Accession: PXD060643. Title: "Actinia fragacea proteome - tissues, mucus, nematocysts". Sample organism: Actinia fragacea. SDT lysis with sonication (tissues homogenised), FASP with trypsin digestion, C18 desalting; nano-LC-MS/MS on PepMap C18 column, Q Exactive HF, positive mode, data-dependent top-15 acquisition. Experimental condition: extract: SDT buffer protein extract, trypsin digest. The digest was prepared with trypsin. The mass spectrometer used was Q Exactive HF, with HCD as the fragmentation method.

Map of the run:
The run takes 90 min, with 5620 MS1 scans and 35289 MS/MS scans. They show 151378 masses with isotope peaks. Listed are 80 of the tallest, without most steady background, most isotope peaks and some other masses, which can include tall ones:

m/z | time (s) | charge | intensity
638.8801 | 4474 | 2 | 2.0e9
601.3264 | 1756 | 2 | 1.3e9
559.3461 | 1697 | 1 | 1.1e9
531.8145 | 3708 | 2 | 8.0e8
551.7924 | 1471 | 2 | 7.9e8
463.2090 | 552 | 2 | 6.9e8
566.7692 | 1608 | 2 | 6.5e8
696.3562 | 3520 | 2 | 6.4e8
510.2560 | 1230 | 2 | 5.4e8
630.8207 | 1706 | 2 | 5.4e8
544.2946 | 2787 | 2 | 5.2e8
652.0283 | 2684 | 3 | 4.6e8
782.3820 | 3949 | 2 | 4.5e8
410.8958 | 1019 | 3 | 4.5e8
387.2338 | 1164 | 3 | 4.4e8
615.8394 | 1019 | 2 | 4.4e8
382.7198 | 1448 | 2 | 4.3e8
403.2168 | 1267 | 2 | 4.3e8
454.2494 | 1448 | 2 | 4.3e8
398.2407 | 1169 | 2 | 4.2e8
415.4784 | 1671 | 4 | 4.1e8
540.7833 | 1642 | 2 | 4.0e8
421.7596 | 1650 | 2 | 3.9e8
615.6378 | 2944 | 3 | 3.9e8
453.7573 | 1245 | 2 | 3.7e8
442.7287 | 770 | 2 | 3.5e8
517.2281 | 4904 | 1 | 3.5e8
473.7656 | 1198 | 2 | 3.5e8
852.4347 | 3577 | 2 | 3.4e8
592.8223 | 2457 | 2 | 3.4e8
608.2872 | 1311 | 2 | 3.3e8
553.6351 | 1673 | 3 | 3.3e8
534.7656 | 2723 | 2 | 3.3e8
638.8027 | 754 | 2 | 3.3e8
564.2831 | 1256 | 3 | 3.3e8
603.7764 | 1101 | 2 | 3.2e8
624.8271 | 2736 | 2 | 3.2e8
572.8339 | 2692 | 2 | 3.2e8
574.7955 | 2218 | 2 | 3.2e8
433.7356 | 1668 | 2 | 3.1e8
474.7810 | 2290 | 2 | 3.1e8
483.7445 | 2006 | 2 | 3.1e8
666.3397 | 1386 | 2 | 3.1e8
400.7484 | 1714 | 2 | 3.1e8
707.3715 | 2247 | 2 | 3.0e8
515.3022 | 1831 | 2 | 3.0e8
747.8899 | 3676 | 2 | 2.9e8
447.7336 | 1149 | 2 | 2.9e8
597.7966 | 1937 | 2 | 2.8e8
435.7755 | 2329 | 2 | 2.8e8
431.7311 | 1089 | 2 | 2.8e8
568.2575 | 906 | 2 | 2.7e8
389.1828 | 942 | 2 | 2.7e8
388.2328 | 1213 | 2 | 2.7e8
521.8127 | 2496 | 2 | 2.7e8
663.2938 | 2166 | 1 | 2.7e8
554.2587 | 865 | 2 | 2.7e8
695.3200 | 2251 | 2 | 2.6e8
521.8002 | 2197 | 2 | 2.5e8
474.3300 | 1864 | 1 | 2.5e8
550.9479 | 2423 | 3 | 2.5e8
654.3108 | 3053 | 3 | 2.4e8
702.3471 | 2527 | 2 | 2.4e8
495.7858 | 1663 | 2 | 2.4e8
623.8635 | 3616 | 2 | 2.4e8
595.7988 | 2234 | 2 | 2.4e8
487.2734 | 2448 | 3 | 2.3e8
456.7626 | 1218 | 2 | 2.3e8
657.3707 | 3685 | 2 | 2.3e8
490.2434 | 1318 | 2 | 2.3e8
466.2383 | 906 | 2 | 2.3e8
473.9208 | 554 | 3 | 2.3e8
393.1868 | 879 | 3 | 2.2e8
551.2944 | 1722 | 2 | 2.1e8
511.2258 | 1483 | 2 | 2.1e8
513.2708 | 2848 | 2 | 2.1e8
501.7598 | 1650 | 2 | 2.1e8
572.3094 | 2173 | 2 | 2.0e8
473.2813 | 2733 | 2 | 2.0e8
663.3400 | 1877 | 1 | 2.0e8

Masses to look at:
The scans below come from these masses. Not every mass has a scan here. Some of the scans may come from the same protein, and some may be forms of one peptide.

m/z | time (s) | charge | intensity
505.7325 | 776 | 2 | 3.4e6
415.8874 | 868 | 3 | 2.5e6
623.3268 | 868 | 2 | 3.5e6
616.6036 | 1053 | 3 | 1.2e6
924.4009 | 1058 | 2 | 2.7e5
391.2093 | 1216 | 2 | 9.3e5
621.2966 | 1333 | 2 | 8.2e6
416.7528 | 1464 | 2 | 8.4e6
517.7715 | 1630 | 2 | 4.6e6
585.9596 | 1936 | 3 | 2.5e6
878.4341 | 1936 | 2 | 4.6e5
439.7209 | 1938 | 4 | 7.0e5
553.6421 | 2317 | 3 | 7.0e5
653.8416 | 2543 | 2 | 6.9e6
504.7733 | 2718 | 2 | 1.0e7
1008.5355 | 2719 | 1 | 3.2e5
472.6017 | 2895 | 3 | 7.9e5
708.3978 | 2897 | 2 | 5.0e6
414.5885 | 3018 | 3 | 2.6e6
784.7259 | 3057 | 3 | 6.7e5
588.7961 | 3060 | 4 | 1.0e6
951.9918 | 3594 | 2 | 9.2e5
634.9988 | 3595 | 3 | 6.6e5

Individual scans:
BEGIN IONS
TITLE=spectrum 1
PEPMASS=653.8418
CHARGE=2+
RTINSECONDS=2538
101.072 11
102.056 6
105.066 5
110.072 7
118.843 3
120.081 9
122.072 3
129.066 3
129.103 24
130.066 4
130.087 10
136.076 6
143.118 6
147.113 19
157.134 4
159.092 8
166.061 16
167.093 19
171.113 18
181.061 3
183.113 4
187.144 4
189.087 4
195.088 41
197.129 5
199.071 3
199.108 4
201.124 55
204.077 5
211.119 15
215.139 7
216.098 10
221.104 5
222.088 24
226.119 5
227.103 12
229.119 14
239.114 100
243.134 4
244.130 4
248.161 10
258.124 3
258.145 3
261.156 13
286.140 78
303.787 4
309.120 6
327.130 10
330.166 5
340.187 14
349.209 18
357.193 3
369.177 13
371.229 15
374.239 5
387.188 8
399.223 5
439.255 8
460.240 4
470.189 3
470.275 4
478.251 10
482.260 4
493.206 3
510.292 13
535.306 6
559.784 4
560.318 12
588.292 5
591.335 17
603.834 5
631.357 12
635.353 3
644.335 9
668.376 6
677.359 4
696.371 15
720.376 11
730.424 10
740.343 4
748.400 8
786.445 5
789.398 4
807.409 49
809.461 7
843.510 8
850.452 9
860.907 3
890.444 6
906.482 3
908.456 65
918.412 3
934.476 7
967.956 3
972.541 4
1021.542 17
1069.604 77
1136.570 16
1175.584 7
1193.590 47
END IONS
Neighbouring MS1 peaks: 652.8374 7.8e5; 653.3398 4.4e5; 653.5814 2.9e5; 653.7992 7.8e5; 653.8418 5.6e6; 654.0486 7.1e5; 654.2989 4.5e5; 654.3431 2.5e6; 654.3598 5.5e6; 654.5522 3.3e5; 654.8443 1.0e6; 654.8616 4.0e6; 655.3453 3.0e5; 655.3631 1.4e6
Annotation: 102.06 immonium E, 129.10 y1-H2O, 130.09 y1-NH3, 143.12 a2, 147.11 y1, 171.11 b2, 248.16 y2, 258.15 a3, 286.14 b3, 330.17 internal DLT, 349.21 y3, 371.23 a4, 387.19 internal GDLT, 399.22 b4, 460.24 y4-H2O, 478.25 y4, 482.26 b5-H2O, 559.78 y10-H2O++, 588.29 y11-H2O++, 591.34 y5, 720.38 y6, 789.40 y7-H2O, 807.41 y7, 890.44 y8-H2O, 908.46 y8, 1021.54 y9, 1136.57 y10, 1175.58 y11-H2O, 1193.59 y11
Call: IGDLTSELETTK
Match confidence: 99%
Could also be: nothing close

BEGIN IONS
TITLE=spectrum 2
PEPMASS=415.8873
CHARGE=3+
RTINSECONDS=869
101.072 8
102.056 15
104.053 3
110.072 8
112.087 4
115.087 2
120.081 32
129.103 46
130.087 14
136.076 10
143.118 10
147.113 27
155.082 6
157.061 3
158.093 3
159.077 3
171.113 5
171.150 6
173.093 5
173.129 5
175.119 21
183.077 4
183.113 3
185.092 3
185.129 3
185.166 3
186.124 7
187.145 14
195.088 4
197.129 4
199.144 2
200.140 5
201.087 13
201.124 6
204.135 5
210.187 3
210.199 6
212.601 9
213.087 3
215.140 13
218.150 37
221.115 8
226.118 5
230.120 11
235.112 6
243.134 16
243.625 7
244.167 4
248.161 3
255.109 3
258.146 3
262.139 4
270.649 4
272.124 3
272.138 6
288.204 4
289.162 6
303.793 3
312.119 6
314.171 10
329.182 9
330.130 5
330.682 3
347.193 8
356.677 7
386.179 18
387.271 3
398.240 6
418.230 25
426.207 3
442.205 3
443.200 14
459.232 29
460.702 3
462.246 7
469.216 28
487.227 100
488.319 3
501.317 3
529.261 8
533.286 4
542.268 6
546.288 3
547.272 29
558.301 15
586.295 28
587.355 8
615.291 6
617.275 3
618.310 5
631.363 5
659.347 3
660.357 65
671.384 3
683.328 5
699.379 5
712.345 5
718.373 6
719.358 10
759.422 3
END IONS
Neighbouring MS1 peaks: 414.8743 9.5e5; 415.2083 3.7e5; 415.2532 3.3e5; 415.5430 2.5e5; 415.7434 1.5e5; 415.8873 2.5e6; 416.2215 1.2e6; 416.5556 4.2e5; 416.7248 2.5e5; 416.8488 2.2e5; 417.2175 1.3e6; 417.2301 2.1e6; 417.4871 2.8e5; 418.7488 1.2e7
Annotation: 102.06 immonium E, 112.09 immonium R-NH3, 129.10 y1-H2O, 130.09 y1-NH3, 147.11 y1, 173.09 internal EA-CO, 183.08 internal EA-H2O, 200.14 y2-H2O, 201.09 internal EA, 201.12 y2-NH3, 215.14 internal LE-CO, 218.15 y2, 235.11 b4-H2O++, 243.13 internal LE, 255.11 b2-NH3, 272.12 internal AEA, 272.14 b2, 312.12 internal EAE-H2O, 314.17 internal LEA, 329.18 y3-H2O, 330.13 internal EAE, 330.68 y6++, 347.19 y3, 386.18 b3, 418.23 y4, 459.23 a4, 469.22 b4-H2O, 487.23 b4, 529.26 y5-H2O, 547.27 y5, 558.30 a5, 586.30 b5, 660.36 y6, 671.38 a6, 699.38 b6, 759.42 y7
Call: RDNTVLEAEAK
Match confidence: 99%
Could also be: nothing close

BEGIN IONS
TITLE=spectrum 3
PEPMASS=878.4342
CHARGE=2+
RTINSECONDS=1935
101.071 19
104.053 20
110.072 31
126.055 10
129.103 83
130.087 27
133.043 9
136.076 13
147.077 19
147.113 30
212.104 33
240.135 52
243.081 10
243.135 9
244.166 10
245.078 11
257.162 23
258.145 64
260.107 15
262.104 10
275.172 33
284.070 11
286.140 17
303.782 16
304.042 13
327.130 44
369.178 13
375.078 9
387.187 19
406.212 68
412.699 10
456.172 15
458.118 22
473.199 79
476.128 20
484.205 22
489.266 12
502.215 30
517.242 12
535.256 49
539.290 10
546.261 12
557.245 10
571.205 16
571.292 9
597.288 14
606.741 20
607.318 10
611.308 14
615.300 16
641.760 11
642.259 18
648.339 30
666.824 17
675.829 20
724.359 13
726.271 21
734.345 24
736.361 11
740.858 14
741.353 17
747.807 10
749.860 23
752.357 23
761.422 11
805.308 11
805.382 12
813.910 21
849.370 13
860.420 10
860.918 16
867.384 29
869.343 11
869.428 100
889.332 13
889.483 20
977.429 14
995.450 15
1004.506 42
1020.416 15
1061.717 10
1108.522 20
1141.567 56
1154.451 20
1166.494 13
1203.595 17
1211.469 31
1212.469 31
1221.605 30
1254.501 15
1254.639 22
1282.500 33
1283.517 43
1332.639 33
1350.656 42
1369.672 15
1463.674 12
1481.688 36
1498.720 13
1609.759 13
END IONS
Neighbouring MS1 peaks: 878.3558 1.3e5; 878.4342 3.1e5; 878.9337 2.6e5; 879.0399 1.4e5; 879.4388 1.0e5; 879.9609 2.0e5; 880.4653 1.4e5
Annotation: 101.07 immonium Q, 104.05 immonium M, 110.07 immonium H, 129.10 y1-H2O, 130.09 y1-NH3, 147.11 y1, 240.14 b2-H2O, 243.14 internal LE, 245.08 internal ED, 257.16 y2-H2O, 258.15 b2, 260.11 internal MQ, 275.17 y2, 369.18 b3-H2O, 387.19 b3, 406.21 y3, 484.21 b4-H2O, 502.22 b4, 517.24 y4-H2O, 535.26 y4, 546.26 b9-NH3++, 571.29 y9++, 597.29 b5-H2O, 611.31 b10++, 615.30 b5, 648.34 y5, 666.82 b11-H2O++, 675.83 b11++, 724.36 a6, 734.35 b6-H2O, 740.86 y12-H2O++, 741.35 b12++, 749.86 y12++, 752.36 b6, 761.42 y6, 805.38 b13++, 813.91 y13++, 849.37 b7-H2O, 867.38 b7, 869.43 parent-H2O++, 889.48 y7, 977.43 b8-H2O, 995.45 b8, 1004.51 y8, 1108.52 b9, 1141.57 y9, 1203.60 b10-H2O, 1221.61 b10, 1254.64 y10, 1332.64 b11-H2O, 1350.66 b11, 1369.67 y11, 1463.67 b12-H2O, 1481.69 b12, 1498.72 y12, 1609.76 b13
Call: EKEDLHDQLLEMQK
Match confidence: 99%
Could also be: nothing close

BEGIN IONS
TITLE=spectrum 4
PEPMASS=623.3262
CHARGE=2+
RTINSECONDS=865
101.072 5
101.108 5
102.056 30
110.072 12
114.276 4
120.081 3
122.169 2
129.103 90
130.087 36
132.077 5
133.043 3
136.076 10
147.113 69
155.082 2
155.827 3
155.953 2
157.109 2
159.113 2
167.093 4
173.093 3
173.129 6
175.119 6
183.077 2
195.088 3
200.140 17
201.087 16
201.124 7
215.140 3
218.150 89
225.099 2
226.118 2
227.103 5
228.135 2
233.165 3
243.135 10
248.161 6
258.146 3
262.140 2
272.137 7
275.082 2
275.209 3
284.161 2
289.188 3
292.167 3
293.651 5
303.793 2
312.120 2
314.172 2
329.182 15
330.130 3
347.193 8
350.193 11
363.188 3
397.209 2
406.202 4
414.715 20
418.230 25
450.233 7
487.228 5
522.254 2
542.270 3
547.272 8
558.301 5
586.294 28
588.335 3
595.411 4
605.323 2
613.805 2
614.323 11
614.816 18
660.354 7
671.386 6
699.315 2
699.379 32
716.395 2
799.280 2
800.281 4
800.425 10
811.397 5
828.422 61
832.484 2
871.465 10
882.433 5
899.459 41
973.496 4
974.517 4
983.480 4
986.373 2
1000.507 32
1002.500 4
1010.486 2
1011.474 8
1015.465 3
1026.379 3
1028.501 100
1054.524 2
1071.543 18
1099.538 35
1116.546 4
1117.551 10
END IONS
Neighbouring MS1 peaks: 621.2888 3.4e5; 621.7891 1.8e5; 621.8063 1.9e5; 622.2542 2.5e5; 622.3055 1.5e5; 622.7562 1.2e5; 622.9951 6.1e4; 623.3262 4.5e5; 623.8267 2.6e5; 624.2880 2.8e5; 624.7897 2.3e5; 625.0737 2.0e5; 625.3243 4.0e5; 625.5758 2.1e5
Same neutral mass as scan 2, at another charge and at about the same time. Recurring here: scan 2's b5, b6, y1, y2, y3, y4, y5 and y6.
Annotation: 101.11 immonium K, 102.06 immonium E, 129.10 y1-H2O, 130.09 y1-NH3, 147.11 y1, 173.09 internal EA-CO, 183.08 internal EA-H2O, 200.14 y2-H2O, 201.09 internal EA, 201.12 y2-NH3, 215.14 internal LE-CO, 218.15 y2, 243.14 internal LE, 272.14 b2, 293.65 b5++, 312.12 internal EAE-H2O, 314.17 internal LEA, 329.18 y3-H2O, 330.13 internal EAE, 347.19 y3, 350.19 b6++, 406.20 b7-NH3++, 414.72 b7++, 418.23 y4, 450.23 b8++, 487.23 b4, 547.27 y5, 558.30 a5, 586.29 b5, 614.32 parent-H2O++, 614.82 parent-NH3++, 660.35 y6, 671.39 a6, 699.38 b6, 800.43 a7, 811.40 b7-NH3, 828.42 b7, 871.47 a8, 882.43 b8-NH3, 899.46 b8, 974.52 y9, 1000.51 a9, 1010.49 b9-H2O, 1011.47 b9-NH3, 1028.50 b9, 1071.54 y10-H2O, 1099.54 b10
Call: RDNTVLEAEAK
Match confidence: 99%
Could also be: nothing close
Apparently also in the isolation window: NC[+57.0215]EQQAVEAAK (2+), giving 275.08 b2, 289.19 y3, 588.34 y6, 716.40 y7, 973.50 y9

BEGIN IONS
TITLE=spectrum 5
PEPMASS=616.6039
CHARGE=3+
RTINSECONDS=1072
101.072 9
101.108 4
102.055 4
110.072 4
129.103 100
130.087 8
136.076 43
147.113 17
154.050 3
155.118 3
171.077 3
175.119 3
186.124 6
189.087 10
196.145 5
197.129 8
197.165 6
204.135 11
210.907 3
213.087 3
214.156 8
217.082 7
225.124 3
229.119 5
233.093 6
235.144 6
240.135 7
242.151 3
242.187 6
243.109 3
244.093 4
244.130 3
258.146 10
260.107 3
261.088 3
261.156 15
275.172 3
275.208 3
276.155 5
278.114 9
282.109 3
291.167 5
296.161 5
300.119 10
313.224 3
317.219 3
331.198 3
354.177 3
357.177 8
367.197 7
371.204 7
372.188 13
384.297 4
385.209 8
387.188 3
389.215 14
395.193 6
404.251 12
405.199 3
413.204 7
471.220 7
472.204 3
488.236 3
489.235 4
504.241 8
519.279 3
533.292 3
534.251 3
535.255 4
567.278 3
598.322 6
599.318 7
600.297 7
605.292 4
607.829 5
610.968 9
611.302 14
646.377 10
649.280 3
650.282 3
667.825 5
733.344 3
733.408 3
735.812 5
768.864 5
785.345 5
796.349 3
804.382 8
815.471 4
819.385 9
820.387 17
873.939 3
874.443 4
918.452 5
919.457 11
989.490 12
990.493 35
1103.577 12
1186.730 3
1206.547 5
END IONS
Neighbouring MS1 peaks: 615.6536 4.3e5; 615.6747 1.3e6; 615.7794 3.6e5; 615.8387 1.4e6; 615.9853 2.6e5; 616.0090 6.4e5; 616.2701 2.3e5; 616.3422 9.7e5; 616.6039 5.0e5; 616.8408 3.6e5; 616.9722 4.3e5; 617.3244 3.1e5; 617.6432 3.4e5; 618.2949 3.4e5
Annotation: 101.07 immonium Q, 101.11 immonium K, 102.06 immonium E, 129.10 y1-H2O, 130.09 y1-NH3, 136.08 immonium Y, 147.11 y1, 258.15 y2-NH3, 261.09 b2-NH3, 275.17 y2, 278.11 b2, 387.19 y3-NH3, 567.28 y4, 735.81 y11++, 785.35 y12++, 796.35 y6
Call: YNVC[+57.0215]EEQKNDYEQK as its M+1 isotope
Match confidence: 90%
Could also be: nothing close

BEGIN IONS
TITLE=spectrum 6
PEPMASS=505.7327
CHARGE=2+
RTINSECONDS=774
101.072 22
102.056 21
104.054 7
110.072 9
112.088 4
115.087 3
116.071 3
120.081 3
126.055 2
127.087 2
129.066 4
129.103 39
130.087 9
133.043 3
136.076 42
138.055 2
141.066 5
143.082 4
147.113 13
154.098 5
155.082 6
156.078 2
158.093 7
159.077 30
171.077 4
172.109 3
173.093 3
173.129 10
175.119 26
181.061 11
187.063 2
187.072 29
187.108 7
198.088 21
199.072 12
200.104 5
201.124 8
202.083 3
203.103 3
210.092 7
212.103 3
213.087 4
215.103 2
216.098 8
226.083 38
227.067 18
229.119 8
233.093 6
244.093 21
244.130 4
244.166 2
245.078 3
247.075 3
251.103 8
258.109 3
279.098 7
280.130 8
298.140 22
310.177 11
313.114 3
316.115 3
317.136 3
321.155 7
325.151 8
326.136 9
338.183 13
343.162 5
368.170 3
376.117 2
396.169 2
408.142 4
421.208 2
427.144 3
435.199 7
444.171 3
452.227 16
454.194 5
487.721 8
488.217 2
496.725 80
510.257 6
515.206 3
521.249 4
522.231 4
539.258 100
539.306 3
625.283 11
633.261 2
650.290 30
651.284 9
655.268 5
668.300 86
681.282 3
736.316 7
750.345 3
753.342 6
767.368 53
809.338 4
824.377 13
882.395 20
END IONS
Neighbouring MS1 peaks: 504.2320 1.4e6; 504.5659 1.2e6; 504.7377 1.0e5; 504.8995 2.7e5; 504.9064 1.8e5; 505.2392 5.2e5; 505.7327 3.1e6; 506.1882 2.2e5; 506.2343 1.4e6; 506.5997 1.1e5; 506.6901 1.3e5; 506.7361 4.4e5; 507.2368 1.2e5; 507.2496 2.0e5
Annotation: 101.07 a1, 102.06 immonium E, 112.09 immonium R-NH3, 136.08 immonium Y, 158.09 y1-NH3, 175.12 y1, 187.11 internal DV-CO, 201.12 internal VE-CO, 202.08 internal SN, 215.10 internal DV, 216.10 a2, 226.08 b2-H2O, 227.07 b2-NH3, 229.12 internal VE, 244.09 b2, 321.16 y2-NH3, 325.15 b3-H2O, 326.14 b3-NH3, 338.18 y2, 343.16 b3, 435.20 y3-NH3, 452.23 y3, 454.19 b4-H2O, 496.73 parent-H2O++, 521.25 y4-H2O, 522.23 y4-NH3, 539.26 y4, 650.29 y5-H2O, 655.27 b6-H2O, 668.30 y5, 750.35 y6-NH3, 767.37 y6, 882.40 y7
Call: QDVESNYR
Match confidence: 99%
Could also be: nothing close

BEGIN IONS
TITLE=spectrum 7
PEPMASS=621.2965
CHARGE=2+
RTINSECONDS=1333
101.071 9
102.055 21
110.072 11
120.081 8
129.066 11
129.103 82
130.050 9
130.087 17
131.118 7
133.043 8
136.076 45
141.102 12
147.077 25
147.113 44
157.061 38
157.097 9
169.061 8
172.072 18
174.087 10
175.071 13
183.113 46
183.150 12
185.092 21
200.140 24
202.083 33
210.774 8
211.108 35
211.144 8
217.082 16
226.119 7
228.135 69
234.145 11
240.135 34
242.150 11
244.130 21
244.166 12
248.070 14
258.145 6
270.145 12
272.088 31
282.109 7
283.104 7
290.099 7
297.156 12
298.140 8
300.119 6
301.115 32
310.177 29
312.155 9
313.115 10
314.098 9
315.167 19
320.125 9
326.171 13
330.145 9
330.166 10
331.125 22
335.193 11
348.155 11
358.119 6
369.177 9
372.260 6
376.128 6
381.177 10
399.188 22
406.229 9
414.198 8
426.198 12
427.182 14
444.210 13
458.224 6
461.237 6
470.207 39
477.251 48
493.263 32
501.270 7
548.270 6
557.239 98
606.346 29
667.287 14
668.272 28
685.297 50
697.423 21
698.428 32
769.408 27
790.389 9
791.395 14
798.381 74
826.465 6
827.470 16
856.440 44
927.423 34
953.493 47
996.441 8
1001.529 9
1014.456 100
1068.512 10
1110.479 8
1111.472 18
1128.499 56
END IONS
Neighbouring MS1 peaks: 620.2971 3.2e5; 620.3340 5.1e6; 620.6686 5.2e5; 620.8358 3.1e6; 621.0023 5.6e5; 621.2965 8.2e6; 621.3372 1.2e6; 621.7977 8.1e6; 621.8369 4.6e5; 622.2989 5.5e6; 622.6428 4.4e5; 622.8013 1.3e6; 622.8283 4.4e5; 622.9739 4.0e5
Annotation: 101.07 immonium Q, 102.06 immonium E, 129.10 y1-H2O, 130.09 y1-NH3, 133.04 immonium C(cam), 136.08 immonium Y, 147.11 y1, 174.09 internal NS-CO, 200.14 a2, 202.08 internal NS, 211.11 b2-NH3, 217.08 internal SE, 228.14 b2, 242.15 internal LQ, 248.07 internal SC[+57.0215], 297.16 b3-H2O, 298.14 b3-NH3, 310.18 y2, 312.16 internal SEL-H2O, 313.12 internal NSE-H2O, 315.17 b3, 330.17 internal SEL, 331.13 internal NSE, 358.12 internal QSC[+57.0215]-H2O, 376.13 internal QSC[+57.0215], 426.20 b4-H2O, 427.18 b4-NH3, 444.21 b4, 458.22 internal SELQ, 470.21 y3, 557.24 y4, 667.29 y5-H2O, 668.27 y5-NH3, 685.30 y5, 798.38 y6, 927.42 y7, 996.44 y8-H2O, 1014.46 y8, 1110.48 y9-H2O, 1111.47 y9-NH3, 1128.50 y9
Call: INSELQSC[+57.0215]YK
Match confidence: 99%
Could also be: nothing close
Apparently also in the isolation window: SSDPSYLSATSK (2+), giving 175.07 b2, 234.15 y2, 290.10 b3, 335.19 y3, 406.23 y4, 493.26 y5, 606.35 y6, 769.41 y7, 856.44 y8, 953.49 y9

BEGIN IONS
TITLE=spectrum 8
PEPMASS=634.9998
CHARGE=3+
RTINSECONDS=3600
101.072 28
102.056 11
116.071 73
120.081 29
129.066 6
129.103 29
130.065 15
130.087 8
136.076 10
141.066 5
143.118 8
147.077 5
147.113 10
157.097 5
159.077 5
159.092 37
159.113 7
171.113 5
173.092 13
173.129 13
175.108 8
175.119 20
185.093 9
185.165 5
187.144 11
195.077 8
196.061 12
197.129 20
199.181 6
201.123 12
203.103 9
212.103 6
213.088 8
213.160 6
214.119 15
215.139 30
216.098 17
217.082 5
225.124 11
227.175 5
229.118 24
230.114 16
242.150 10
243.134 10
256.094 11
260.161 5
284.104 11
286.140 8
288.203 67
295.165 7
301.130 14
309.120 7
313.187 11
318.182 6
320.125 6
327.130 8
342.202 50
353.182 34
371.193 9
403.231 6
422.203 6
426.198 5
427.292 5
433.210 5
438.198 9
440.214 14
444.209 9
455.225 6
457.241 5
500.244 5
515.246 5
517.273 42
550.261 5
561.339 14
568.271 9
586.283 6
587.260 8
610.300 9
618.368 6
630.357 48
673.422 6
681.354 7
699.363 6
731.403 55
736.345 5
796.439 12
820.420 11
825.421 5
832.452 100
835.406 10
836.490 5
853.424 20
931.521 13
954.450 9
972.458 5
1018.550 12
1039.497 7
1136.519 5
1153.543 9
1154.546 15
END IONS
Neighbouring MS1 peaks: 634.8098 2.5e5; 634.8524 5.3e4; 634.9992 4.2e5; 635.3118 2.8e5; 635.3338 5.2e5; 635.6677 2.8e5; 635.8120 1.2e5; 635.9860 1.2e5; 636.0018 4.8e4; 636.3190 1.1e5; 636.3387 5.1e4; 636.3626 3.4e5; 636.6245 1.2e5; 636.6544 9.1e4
Annotation: 101.07 immonium Q, 102.06 a1, 175.12 y1, 215.14 a2, 225.12 b2-H2O, 243.13 b2, 288.20 y2, 353.18 b3-H2O, 371.19 b3, 403.23 y3, 440.21 b4-H2O, 444.21 internal SQLD, 457.24 internal LQSQ, 500.24 y4-NH3, 517.27 y4, 568.27 b5-H2O, 586.28 b5, 630.36 y5, 681.35 b6-H2O, 699.36 b6, 731.40 y6, 832.45 y7, 931.52 y8, 954.45 b9-H2O, 972.46 b9, 1018.55 y9
Call: ELQSQLDASVTTINDLR
Match confidence: 99%
Could also be: nothing close

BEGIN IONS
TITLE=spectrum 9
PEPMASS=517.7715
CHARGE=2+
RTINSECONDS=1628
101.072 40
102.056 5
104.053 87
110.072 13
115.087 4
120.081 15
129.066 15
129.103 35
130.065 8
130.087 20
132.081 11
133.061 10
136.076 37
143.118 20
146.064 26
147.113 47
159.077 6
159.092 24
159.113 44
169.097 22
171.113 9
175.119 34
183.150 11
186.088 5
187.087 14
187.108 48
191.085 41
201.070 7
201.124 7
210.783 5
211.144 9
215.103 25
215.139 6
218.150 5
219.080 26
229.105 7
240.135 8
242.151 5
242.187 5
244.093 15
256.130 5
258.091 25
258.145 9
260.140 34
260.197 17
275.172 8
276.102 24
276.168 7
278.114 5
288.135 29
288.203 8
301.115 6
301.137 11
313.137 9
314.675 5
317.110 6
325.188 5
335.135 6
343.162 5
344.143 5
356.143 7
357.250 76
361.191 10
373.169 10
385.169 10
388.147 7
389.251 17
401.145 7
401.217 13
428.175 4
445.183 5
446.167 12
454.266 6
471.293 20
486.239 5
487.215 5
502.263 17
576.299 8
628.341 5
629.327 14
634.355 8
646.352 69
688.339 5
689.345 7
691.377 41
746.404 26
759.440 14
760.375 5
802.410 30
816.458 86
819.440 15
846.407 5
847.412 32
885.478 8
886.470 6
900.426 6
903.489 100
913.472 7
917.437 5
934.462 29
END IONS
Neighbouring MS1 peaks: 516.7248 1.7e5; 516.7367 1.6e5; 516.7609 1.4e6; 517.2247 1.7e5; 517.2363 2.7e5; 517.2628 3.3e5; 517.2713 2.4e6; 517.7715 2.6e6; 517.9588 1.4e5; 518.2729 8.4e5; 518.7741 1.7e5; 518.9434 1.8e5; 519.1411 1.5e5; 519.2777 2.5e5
Annotation: 101.07 immonium Q, 102.06 immonium E, 104.05 immonium M, 175.12 y1, 191.09 a2, 201.07 b2-H2O, 219.08 b2, 240.14 internal SGL-H2O, 258.09 b3-H2O, 258.15 internal SGL, 276.10 b3, 288.20 y2, 314.68 y5-H2O++, 389.25 y3, 628.34 y5-H2O, 629.33 y5-NH3, 646.35 y5, 759.44 y6, 816.46 y7, 885.48 y8-H2O, 886.47 y8-NH3, 903.49 y8
Call: MSGLQETIR
Match confidence: 99%
Could also be: nothing close

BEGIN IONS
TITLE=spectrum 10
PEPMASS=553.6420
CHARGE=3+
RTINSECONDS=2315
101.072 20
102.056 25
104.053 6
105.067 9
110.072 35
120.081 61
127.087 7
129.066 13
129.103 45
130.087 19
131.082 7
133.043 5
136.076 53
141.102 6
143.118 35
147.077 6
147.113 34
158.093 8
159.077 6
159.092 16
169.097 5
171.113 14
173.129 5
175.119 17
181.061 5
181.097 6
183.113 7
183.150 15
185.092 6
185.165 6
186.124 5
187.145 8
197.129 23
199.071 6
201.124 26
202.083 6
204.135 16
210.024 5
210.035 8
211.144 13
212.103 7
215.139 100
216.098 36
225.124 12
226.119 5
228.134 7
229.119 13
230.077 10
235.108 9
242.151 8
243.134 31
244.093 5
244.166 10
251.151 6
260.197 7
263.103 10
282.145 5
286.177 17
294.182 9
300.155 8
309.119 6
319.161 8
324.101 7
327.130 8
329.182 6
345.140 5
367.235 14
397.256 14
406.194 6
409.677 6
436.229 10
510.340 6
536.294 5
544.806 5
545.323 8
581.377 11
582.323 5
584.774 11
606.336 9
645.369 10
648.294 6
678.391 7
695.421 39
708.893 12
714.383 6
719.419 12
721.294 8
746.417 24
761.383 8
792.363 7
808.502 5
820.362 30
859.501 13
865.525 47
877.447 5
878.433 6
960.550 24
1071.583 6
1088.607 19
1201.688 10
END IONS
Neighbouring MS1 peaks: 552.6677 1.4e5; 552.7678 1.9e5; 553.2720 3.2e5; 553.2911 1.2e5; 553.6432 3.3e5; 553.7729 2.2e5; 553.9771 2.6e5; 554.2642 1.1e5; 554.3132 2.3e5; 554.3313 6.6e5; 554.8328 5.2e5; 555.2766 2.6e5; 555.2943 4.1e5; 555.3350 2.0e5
Annotation: 101.07 immonium Q, 102.06 immonium E, 129.10 y1-H2O, 130.09 y1-NH3, 147.11 y1, 215.14 a2, 225.12 b2-H2O, 243.13 b2, 327.13 internal ESQ-H2O, 329.18 internal SQI, 345.14 internal ESQ, 536.29 y9-NH3++, 544.81 y9++, 645.37 y5, 708.89 y12++, 746.42 y6, 859.50 y7, 960.55 y8, 1071.58 y9-NH3, 1088.61 y9, 1201.69 y10
Call: LESQIQTLTNLRDK
Match confidence: 99%
Could also be: nothing close

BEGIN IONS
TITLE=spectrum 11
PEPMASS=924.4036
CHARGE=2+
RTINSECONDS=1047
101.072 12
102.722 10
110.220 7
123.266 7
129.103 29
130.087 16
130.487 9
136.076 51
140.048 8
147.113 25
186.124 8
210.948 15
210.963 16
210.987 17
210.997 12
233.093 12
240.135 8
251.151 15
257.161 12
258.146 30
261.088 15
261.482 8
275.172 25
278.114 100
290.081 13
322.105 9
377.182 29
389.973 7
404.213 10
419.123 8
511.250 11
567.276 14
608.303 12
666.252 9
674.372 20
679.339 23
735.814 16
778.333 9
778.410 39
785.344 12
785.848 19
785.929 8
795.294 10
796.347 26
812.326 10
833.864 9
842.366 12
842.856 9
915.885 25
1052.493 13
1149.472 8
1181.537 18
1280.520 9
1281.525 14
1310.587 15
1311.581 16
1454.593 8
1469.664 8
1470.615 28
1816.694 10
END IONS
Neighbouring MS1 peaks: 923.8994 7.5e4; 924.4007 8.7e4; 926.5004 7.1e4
Annotation: 101.07 immonium Q, 129.10 y1-H2O, 130.09 y1-NH3, 136.08 immonium Y, 147.11 y1, 257.16 y2-H2O, 258.15 y2-NH3, 261.09 b2-NH3, 275.17 y2, 278.11 b2, 290.08 internal C[+57.0215]E, 377.18 b3, 404.21 y3, 419.12 internal C[+57.0215]EE, 567.28 y4, 666.25 b5, 735.81 y11++, 778.33 y6-H2O, 785.34 y12++, 785.85 y12++ isotope, 795.29 b6, 796.35 y6, 833.86 y13-NH3++, 842.37 y13++, 1052.49 y8, 1181.54 y9, 1280.52 b10, 1281.53 b10 isotope, 1310.59 y10, 1311.58 y10 isotope, 1470.62 y11
Call: YNVC[+57.0215]EEQKNDYEQK as its M+1 isotope
Match confidence: 99%
Could also be: nothing close

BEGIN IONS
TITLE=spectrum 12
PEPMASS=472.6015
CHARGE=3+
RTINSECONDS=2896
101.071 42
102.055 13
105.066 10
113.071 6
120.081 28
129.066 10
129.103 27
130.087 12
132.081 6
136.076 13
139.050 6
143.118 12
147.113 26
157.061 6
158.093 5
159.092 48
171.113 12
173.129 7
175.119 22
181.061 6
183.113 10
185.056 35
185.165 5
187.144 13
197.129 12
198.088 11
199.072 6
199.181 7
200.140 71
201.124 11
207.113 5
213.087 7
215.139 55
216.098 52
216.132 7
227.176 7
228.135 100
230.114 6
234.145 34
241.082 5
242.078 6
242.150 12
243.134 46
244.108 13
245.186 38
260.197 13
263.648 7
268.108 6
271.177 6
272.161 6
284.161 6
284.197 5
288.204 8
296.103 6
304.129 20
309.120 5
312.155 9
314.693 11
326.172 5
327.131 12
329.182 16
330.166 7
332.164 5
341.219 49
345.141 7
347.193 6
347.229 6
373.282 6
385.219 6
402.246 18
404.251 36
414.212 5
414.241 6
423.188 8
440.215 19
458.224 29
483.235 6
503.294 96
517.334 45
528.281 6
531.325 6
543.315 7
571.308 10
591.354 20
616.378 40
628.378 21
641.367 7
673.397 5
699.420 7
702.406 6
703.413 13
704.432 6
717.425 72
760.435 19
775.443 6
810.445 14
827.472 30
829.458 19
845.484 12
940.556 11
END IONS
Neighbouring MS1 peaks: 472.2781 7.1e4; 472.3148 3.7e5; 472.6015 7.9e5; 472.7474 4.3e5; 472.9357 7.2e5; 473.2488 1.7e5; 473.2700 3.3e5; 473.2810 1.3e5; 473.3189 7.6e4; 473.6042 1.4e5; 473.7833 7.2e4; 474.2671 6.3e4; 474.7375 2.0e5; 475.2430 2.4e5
Relative to scan 10, this peptide measures about 243.12 Da lighter. Recurring here: that scan's b2. Moved by the same mass: scan 10's y5 to 402.25 (y3 here), y6 to 503.29 (y4 here), y7 to 616.38 (y5 here), y8 to 717.43 (y6 here), y9 to 845.48 (y7 here).
Annotation: 101.07 immonium Q, 102.06 immonium E, 158.09 y1-NH3, 175.12 y1, 215.14 a2, 243.13 b2, 271.18 y2-NH3, 288.20 y2, 312.16 b3-H2O, 327.13 internal ESQ-H2O, 329.18 internal SQI, 330.17 b3, 345.14 internal ESQ, 385.22 y3-NH3, 402.25 y3, 414.24 y7-H2O++, 440.22 b4-H2O, 458.22 b4, 503.29 y4, 543.32 a5, 571.31 b5, 616.38 y5, 699.42 y6-H2O, 717.43 y6, 827.47 y7-H2O, 845.48 y7, 940.56 y8-H2O
Call: LESQIQTLTNLR
Match confidence: 99%
Could also be: nothing close

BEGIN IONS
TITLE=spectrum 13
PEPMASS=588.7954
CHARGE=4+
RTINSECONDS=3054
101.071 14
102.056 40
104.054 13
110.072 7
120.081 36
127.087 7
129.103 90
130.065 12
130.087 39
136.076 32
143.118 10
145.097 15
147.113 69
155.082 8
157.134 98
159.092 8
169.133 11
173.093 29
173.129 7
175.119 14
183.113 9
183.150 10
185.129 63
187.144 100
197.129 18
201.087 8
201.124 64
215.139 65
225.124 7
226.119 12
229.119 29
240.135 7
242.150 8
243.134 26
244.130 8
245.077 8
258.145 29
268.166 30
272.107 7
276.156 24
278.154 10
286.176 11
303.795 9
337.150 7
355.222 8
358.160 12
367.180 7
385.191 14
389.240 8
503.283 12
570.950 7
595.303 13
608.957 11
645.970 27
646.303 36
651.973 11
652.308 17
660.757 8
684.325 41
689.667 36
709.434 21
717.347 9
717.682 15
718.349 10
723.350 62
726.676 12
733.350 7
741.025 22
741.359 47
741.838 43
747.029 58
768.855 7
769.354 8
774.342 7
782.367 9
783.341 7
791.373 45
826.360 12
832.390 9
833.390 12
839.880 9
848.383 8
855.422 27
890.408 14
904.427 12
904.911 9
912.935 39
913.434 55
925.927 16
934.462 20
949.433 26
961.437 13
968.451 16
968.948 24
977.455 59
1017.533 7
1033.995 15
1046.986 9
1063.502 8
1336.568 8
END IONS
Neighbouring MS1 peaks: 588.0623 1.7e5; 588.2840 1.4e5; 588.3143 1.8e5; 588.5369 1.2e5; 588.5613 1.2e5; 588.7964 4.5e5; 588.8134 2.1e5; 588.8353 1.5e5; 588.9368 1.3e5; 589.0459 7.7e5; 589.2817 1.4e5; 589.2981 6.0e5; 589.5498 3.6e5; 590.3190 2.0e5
Annotation: 102.06 immonium E, 129.10 y1-H2O, 130.09 y1-NH3, 136.08 immonium Y, 145.10 internal AT-CO, 147.11 y1, 155.08 internal AT-H2O, 157.13 a2, 173.09 internal AT, 185.13 b2, 187.14 internal TL-CO, 197.13 internal TL-H2O, 201.09 internal EA, 215.14 internal TL, 225.12 internal LE-H2O, 243.13 internal LE, 244.13 internal DK, 245.08 internal ED, 258.15 y2-H2O, 268.17 b3-H2O, 276.16 y2, 286.18 b3, 358.16 internal LED, 389.24 y3, 503.28 y4, 608.96 y15+++, 651.97 y16+++, 652.31 y16+++ isotope, 684.33 y11++, 689.67 y17+++, 723.35 y18+++, 741.84 y12++, 747.03 y19+++, 782.37 y13-H2O++, 791.37 y13++, 855.42 y14++, 904.43 y15-NH3++, 912.94 y15++, 913.43 y15++ isotope, 968.45 y16-H2O++, 968.95 y16-NH3++, 977.46 y16++, 1034.00 y17++
Call: IATLEDKVDSYREEAENLEK
Match confidence: 99%
Could also be: nothing close

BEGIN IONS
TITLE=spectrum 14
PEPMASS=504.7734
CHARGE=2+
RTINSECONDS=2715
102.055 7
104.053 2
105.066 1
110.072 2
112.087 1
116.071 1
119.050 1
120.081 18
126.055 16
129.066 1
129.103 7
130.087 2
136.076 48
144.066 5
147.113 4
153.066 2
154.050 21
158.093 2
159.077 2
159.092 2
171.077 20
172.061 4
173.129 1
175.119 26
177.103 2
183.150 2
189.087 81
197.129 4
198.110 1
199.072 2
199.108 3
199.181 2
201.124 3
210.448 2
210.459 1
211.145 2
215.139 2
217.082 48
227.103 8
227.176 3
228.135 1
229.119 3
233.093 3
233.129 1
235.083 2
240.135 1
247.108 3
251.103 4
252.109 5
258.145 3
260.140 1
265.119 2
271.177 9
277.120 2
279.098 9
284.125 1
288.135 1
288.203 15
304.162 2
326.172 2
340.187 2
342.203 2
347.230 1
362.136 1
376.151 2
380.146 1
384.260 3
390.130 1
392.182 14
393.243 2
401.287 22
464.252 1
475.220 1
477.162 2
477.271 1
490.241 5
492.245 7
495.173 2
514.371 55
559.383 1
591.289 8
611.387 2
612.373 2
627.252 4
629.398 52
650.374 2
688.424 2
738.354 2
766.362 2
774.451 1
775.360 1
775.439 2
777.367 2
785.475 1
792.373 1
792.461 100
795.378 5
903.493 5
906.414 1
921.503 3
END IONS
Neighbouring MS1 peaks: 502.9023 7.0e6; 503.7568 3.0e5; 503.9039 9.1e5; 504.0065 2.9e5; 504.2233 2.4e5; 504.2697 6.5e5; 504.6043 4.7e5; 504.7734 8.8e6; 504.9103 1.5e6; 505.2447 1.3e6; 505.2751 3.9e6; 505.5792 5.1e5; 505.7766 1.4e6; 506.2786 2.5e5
Annotation: 102.06 immonium E, 112.09 immonium R-NH3, 136.08 immonium Y, 158.09 y1-NH3, 175.12 y1, 189.09 a2, 199.07 b2-H2O, 199.18 internal LI-CO, 201.12 internal DL-CO, 217.08 b2, 227.18 internal LI, 229.12 internal DL, 251.10 internal YD-CO, 271.18 y2-NH3, 279.10 internal YD, 288.20 y2, 342.20 internal DLI, 362.14 b3-H2O, 380.15 b3, 384.26 y3-NH3, 392.18 internal YDL, 401.29 y3, 477.16 b4-H2O, 495.17 b4, 514.37 y4, 611.39 y5-H2O, 612.37 y5-NH3, 629.40 y5, 774.45 y6-H2O, 775.44 y6-NH3, 792.46 y6, 903.49 y7-H2O, 921.50 y7
Call: SEYDLIIR
Match confidence: 99%
Could also be: nothing close

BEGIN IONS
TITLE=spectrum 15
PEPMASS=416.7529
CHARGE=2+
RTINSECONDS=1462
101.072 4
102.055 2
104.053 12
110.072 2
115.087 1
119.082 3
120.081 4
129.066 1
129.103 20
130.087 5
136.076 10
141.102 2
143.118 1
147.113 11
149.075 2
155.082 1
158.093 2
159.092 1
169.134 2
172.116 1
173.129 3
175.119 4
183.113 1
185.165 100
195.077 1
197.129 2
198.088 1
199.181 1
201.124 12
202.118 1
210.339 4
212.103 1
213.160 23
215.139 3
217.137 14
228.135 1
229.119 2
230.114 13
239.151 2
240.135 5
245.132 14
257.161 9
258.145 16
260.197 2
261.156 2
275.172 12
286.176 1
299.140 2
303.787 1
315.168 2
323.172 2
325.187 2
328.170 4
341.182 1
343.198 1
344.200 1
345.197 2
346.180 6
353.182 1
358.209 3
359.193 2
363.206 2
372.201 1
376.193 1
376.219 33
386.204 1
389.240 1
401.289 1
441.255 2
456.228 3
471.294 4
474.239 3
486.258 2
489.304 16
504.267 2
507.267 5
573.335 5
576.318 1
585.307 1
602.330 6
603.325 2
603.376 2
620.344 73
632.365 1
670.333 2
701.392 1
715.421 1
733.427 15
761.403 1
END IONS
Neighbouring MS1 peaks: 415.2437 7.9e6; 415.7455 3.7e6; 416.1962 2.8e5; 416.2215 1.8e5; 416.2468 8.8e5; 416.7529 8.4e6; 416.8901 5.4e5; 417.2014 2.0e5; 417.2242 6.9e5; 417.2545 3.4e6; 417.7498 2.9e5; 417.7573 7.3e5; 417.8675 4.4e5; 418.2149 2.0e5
Annotation: 101.07 immonium Q, 104.05 immonium M, 129.10 y1-H2O, 130.09 y1-NH3, 147.11 y1, 185.17 a2, 197.13 internal LT-H2O, 202.12 internal TQ-CO, 212.10 internal TQ-H2O, 213.16 b2, 215.14 internal LT, 217.14 internal IM-CO, 230.11 internal TQ, 245.13 internal IM, 257.16 y2-H2O, 258.15 y2-NH3, 275.17 y2, 325.19 internal LTQ-H2O, 328.17 internal MLT-H2O, 343.20 internal LTQ, 344.20 b3, 346.18 internal MLT, 358.21 y3-H2O, 359.19 y3-NH3, 376.22 y3, 471.29 y4-H2O, 474.24 internal MLTQ, 489.30 y4, 602.33 y5-H2O, 620.34 y5, 715.42 y6-H2O, 733.43 y6
Call: VIMLTQK
Match confidence: 99%
Could also be: nothing close

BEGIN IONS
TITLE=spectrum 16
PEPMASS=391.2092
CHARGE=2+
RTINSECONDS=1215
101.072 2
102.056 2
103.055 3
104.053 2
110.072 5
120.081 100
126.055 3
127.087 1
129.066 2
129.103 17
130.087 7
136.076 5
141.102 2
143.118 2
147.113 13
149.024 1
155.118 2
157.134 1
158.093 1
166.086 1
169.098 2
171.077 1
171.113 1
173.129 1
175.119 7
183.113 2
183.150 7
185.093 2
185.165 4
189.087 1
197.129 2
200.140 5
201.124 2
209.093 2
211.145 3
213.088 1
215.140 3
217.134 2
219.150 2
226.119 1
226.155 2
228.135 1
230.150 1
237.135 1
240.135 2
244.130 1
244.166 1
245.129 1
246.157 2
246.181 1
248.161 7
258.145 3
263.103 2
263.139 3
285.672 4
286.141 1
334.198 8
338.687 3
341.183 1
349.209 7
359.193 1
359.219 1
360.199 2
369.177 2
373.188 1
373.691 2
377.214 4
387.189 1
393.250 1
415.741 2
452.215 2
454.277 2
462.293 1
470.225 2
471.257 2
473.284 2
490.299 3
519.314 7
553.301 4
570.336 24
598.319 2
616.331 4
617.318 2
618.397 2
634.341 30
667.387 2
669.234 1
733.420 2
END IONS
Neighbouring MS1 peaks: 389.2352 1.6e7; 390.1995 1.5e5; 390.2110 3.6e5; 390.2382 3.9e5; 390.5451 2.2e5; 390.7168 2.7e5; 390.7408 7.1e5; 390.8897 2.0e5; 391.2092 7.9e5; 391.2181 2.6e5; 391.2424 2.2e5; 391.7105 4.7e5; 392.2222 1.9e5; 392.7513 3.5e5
Annotation: 120.08 immonium F, 129.10 y1-H2O, 130.09 y1-NH3, 143.12 internal GL-CO, 147.11 y1, 171.11 internal GL, 197.13 internal LT-H2O, 215.14 internal LT, 230.15 y2-H2O, 248.16 y2, 263.10 b2, 286.14 internal DGL, 349.21 y3, 387.19 internal DGLT, 462.29 y4, 519.31 y5, 616.33 y6-H2O, 617.32 y6-NH3, 634.34 y6
Call: FDGLTTK
Match confidence: 99%
Could also be: nothing close

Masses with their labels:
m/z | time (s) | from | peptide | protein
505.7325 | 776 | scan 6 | QDVESNYR | Major antigen-like (A0A6P8ILJ0)
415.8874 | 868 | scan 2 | RDNTVLEAEAK | Major antigen-like (A0A6P8ILJ0)
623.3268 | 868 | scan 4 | RDNTVLEAEAK | Major antigen-like (A0A6P8ILJ0)
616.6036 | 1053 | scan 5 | YNVC[+57.0215]EEQKNDYEQK as its M+1 isotope | Major antigen-like (A0A6P8ILJ0)
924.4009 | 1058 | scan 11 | YNVC[+57.0215]EEQKNDYEQK as its M+1 isotope | Major antigen-like (A0A6P8ILJ0)
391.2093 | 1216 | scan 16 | FDGLTTK | Major antigen-like (A0A6P8ILJ0)
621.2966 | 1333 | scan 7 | INSELQSC[+57.0215]YK | Major antigen-like (A0A6P8ILJ0)
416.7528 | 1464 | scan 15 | VIMLTQK | Major antigen-like (A0A6P8ILJ0)
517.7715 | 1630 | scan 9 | MSGLQETIR | Major antigen-like (A0A6P8ILJ0)
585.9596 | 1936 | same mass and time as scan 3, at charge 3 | EKEDLHDQLLEMQK | Major antigen-like (A0A6P8ILJ0)
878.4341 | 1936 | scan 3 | EKEDLHDQLLEMQK | Major antigen-like (A0A6P8ILJ0)
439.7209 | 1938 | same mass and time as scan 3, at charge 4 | EKEDLHDQLLEMQK | Major antigen-like (A0A6P8ILJ0)
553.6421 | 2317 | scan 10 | LESQIQTLTNLRDK | Major antigen-like (A0A6P8ILJ0)
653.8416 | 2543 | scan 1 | IGDLTSELETTK | Major antigen-like (A0A6P8ILJ0)
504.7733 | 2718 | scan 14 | SEYDLIIR | Major antigen-like (A0A6P8ILJ0)
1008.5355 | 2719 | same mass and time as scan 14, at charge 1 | SEYDLIIR | Major antigen-like (A0A6P8ILJ0)
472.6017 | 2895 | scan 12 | LESQIQTLTNLR | Major antigen-like (A0A6P8ILJ0)
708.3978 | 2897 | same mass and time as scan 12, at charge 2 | LESQIQTLTNLR | Major antigen-like (A0A6P8ILJ0)
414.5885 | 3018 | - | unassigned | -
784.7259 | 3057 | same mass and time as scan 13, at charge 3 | IATLEDKVDSYREEAENLEK | Major antigen-like (A0A6P8ILJ0)
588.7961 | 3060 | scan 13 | IATLEDKVDSYREEAENLEK | Major antigen-like (A0A6P8ILJ0)
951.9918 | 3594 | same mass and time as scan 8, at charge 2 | ELQSQLDASVTTINDLR | Major antigen-like (A0A6P8ILJ0)
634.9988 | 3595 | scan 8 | ELQSQLDASVTTINDLR | Major antigen-like (A0A6P8ILJ0)

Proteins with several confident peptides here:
- Scans 1, 2, 3, 4, 5, 6, 7, 8, 9, 10, 11, 12, 13, 14, 15 and 16: 14 peptides of Major antigen-like (LOC116302482, A0A6P8ILJ0, Actinia tenebrosa). These scans cover residues 422-433, 450-474, 483-498, 521-534, 588-607, 615-628, 631-638, 647-656, 665-685 and 698-708 of its 3603 residues.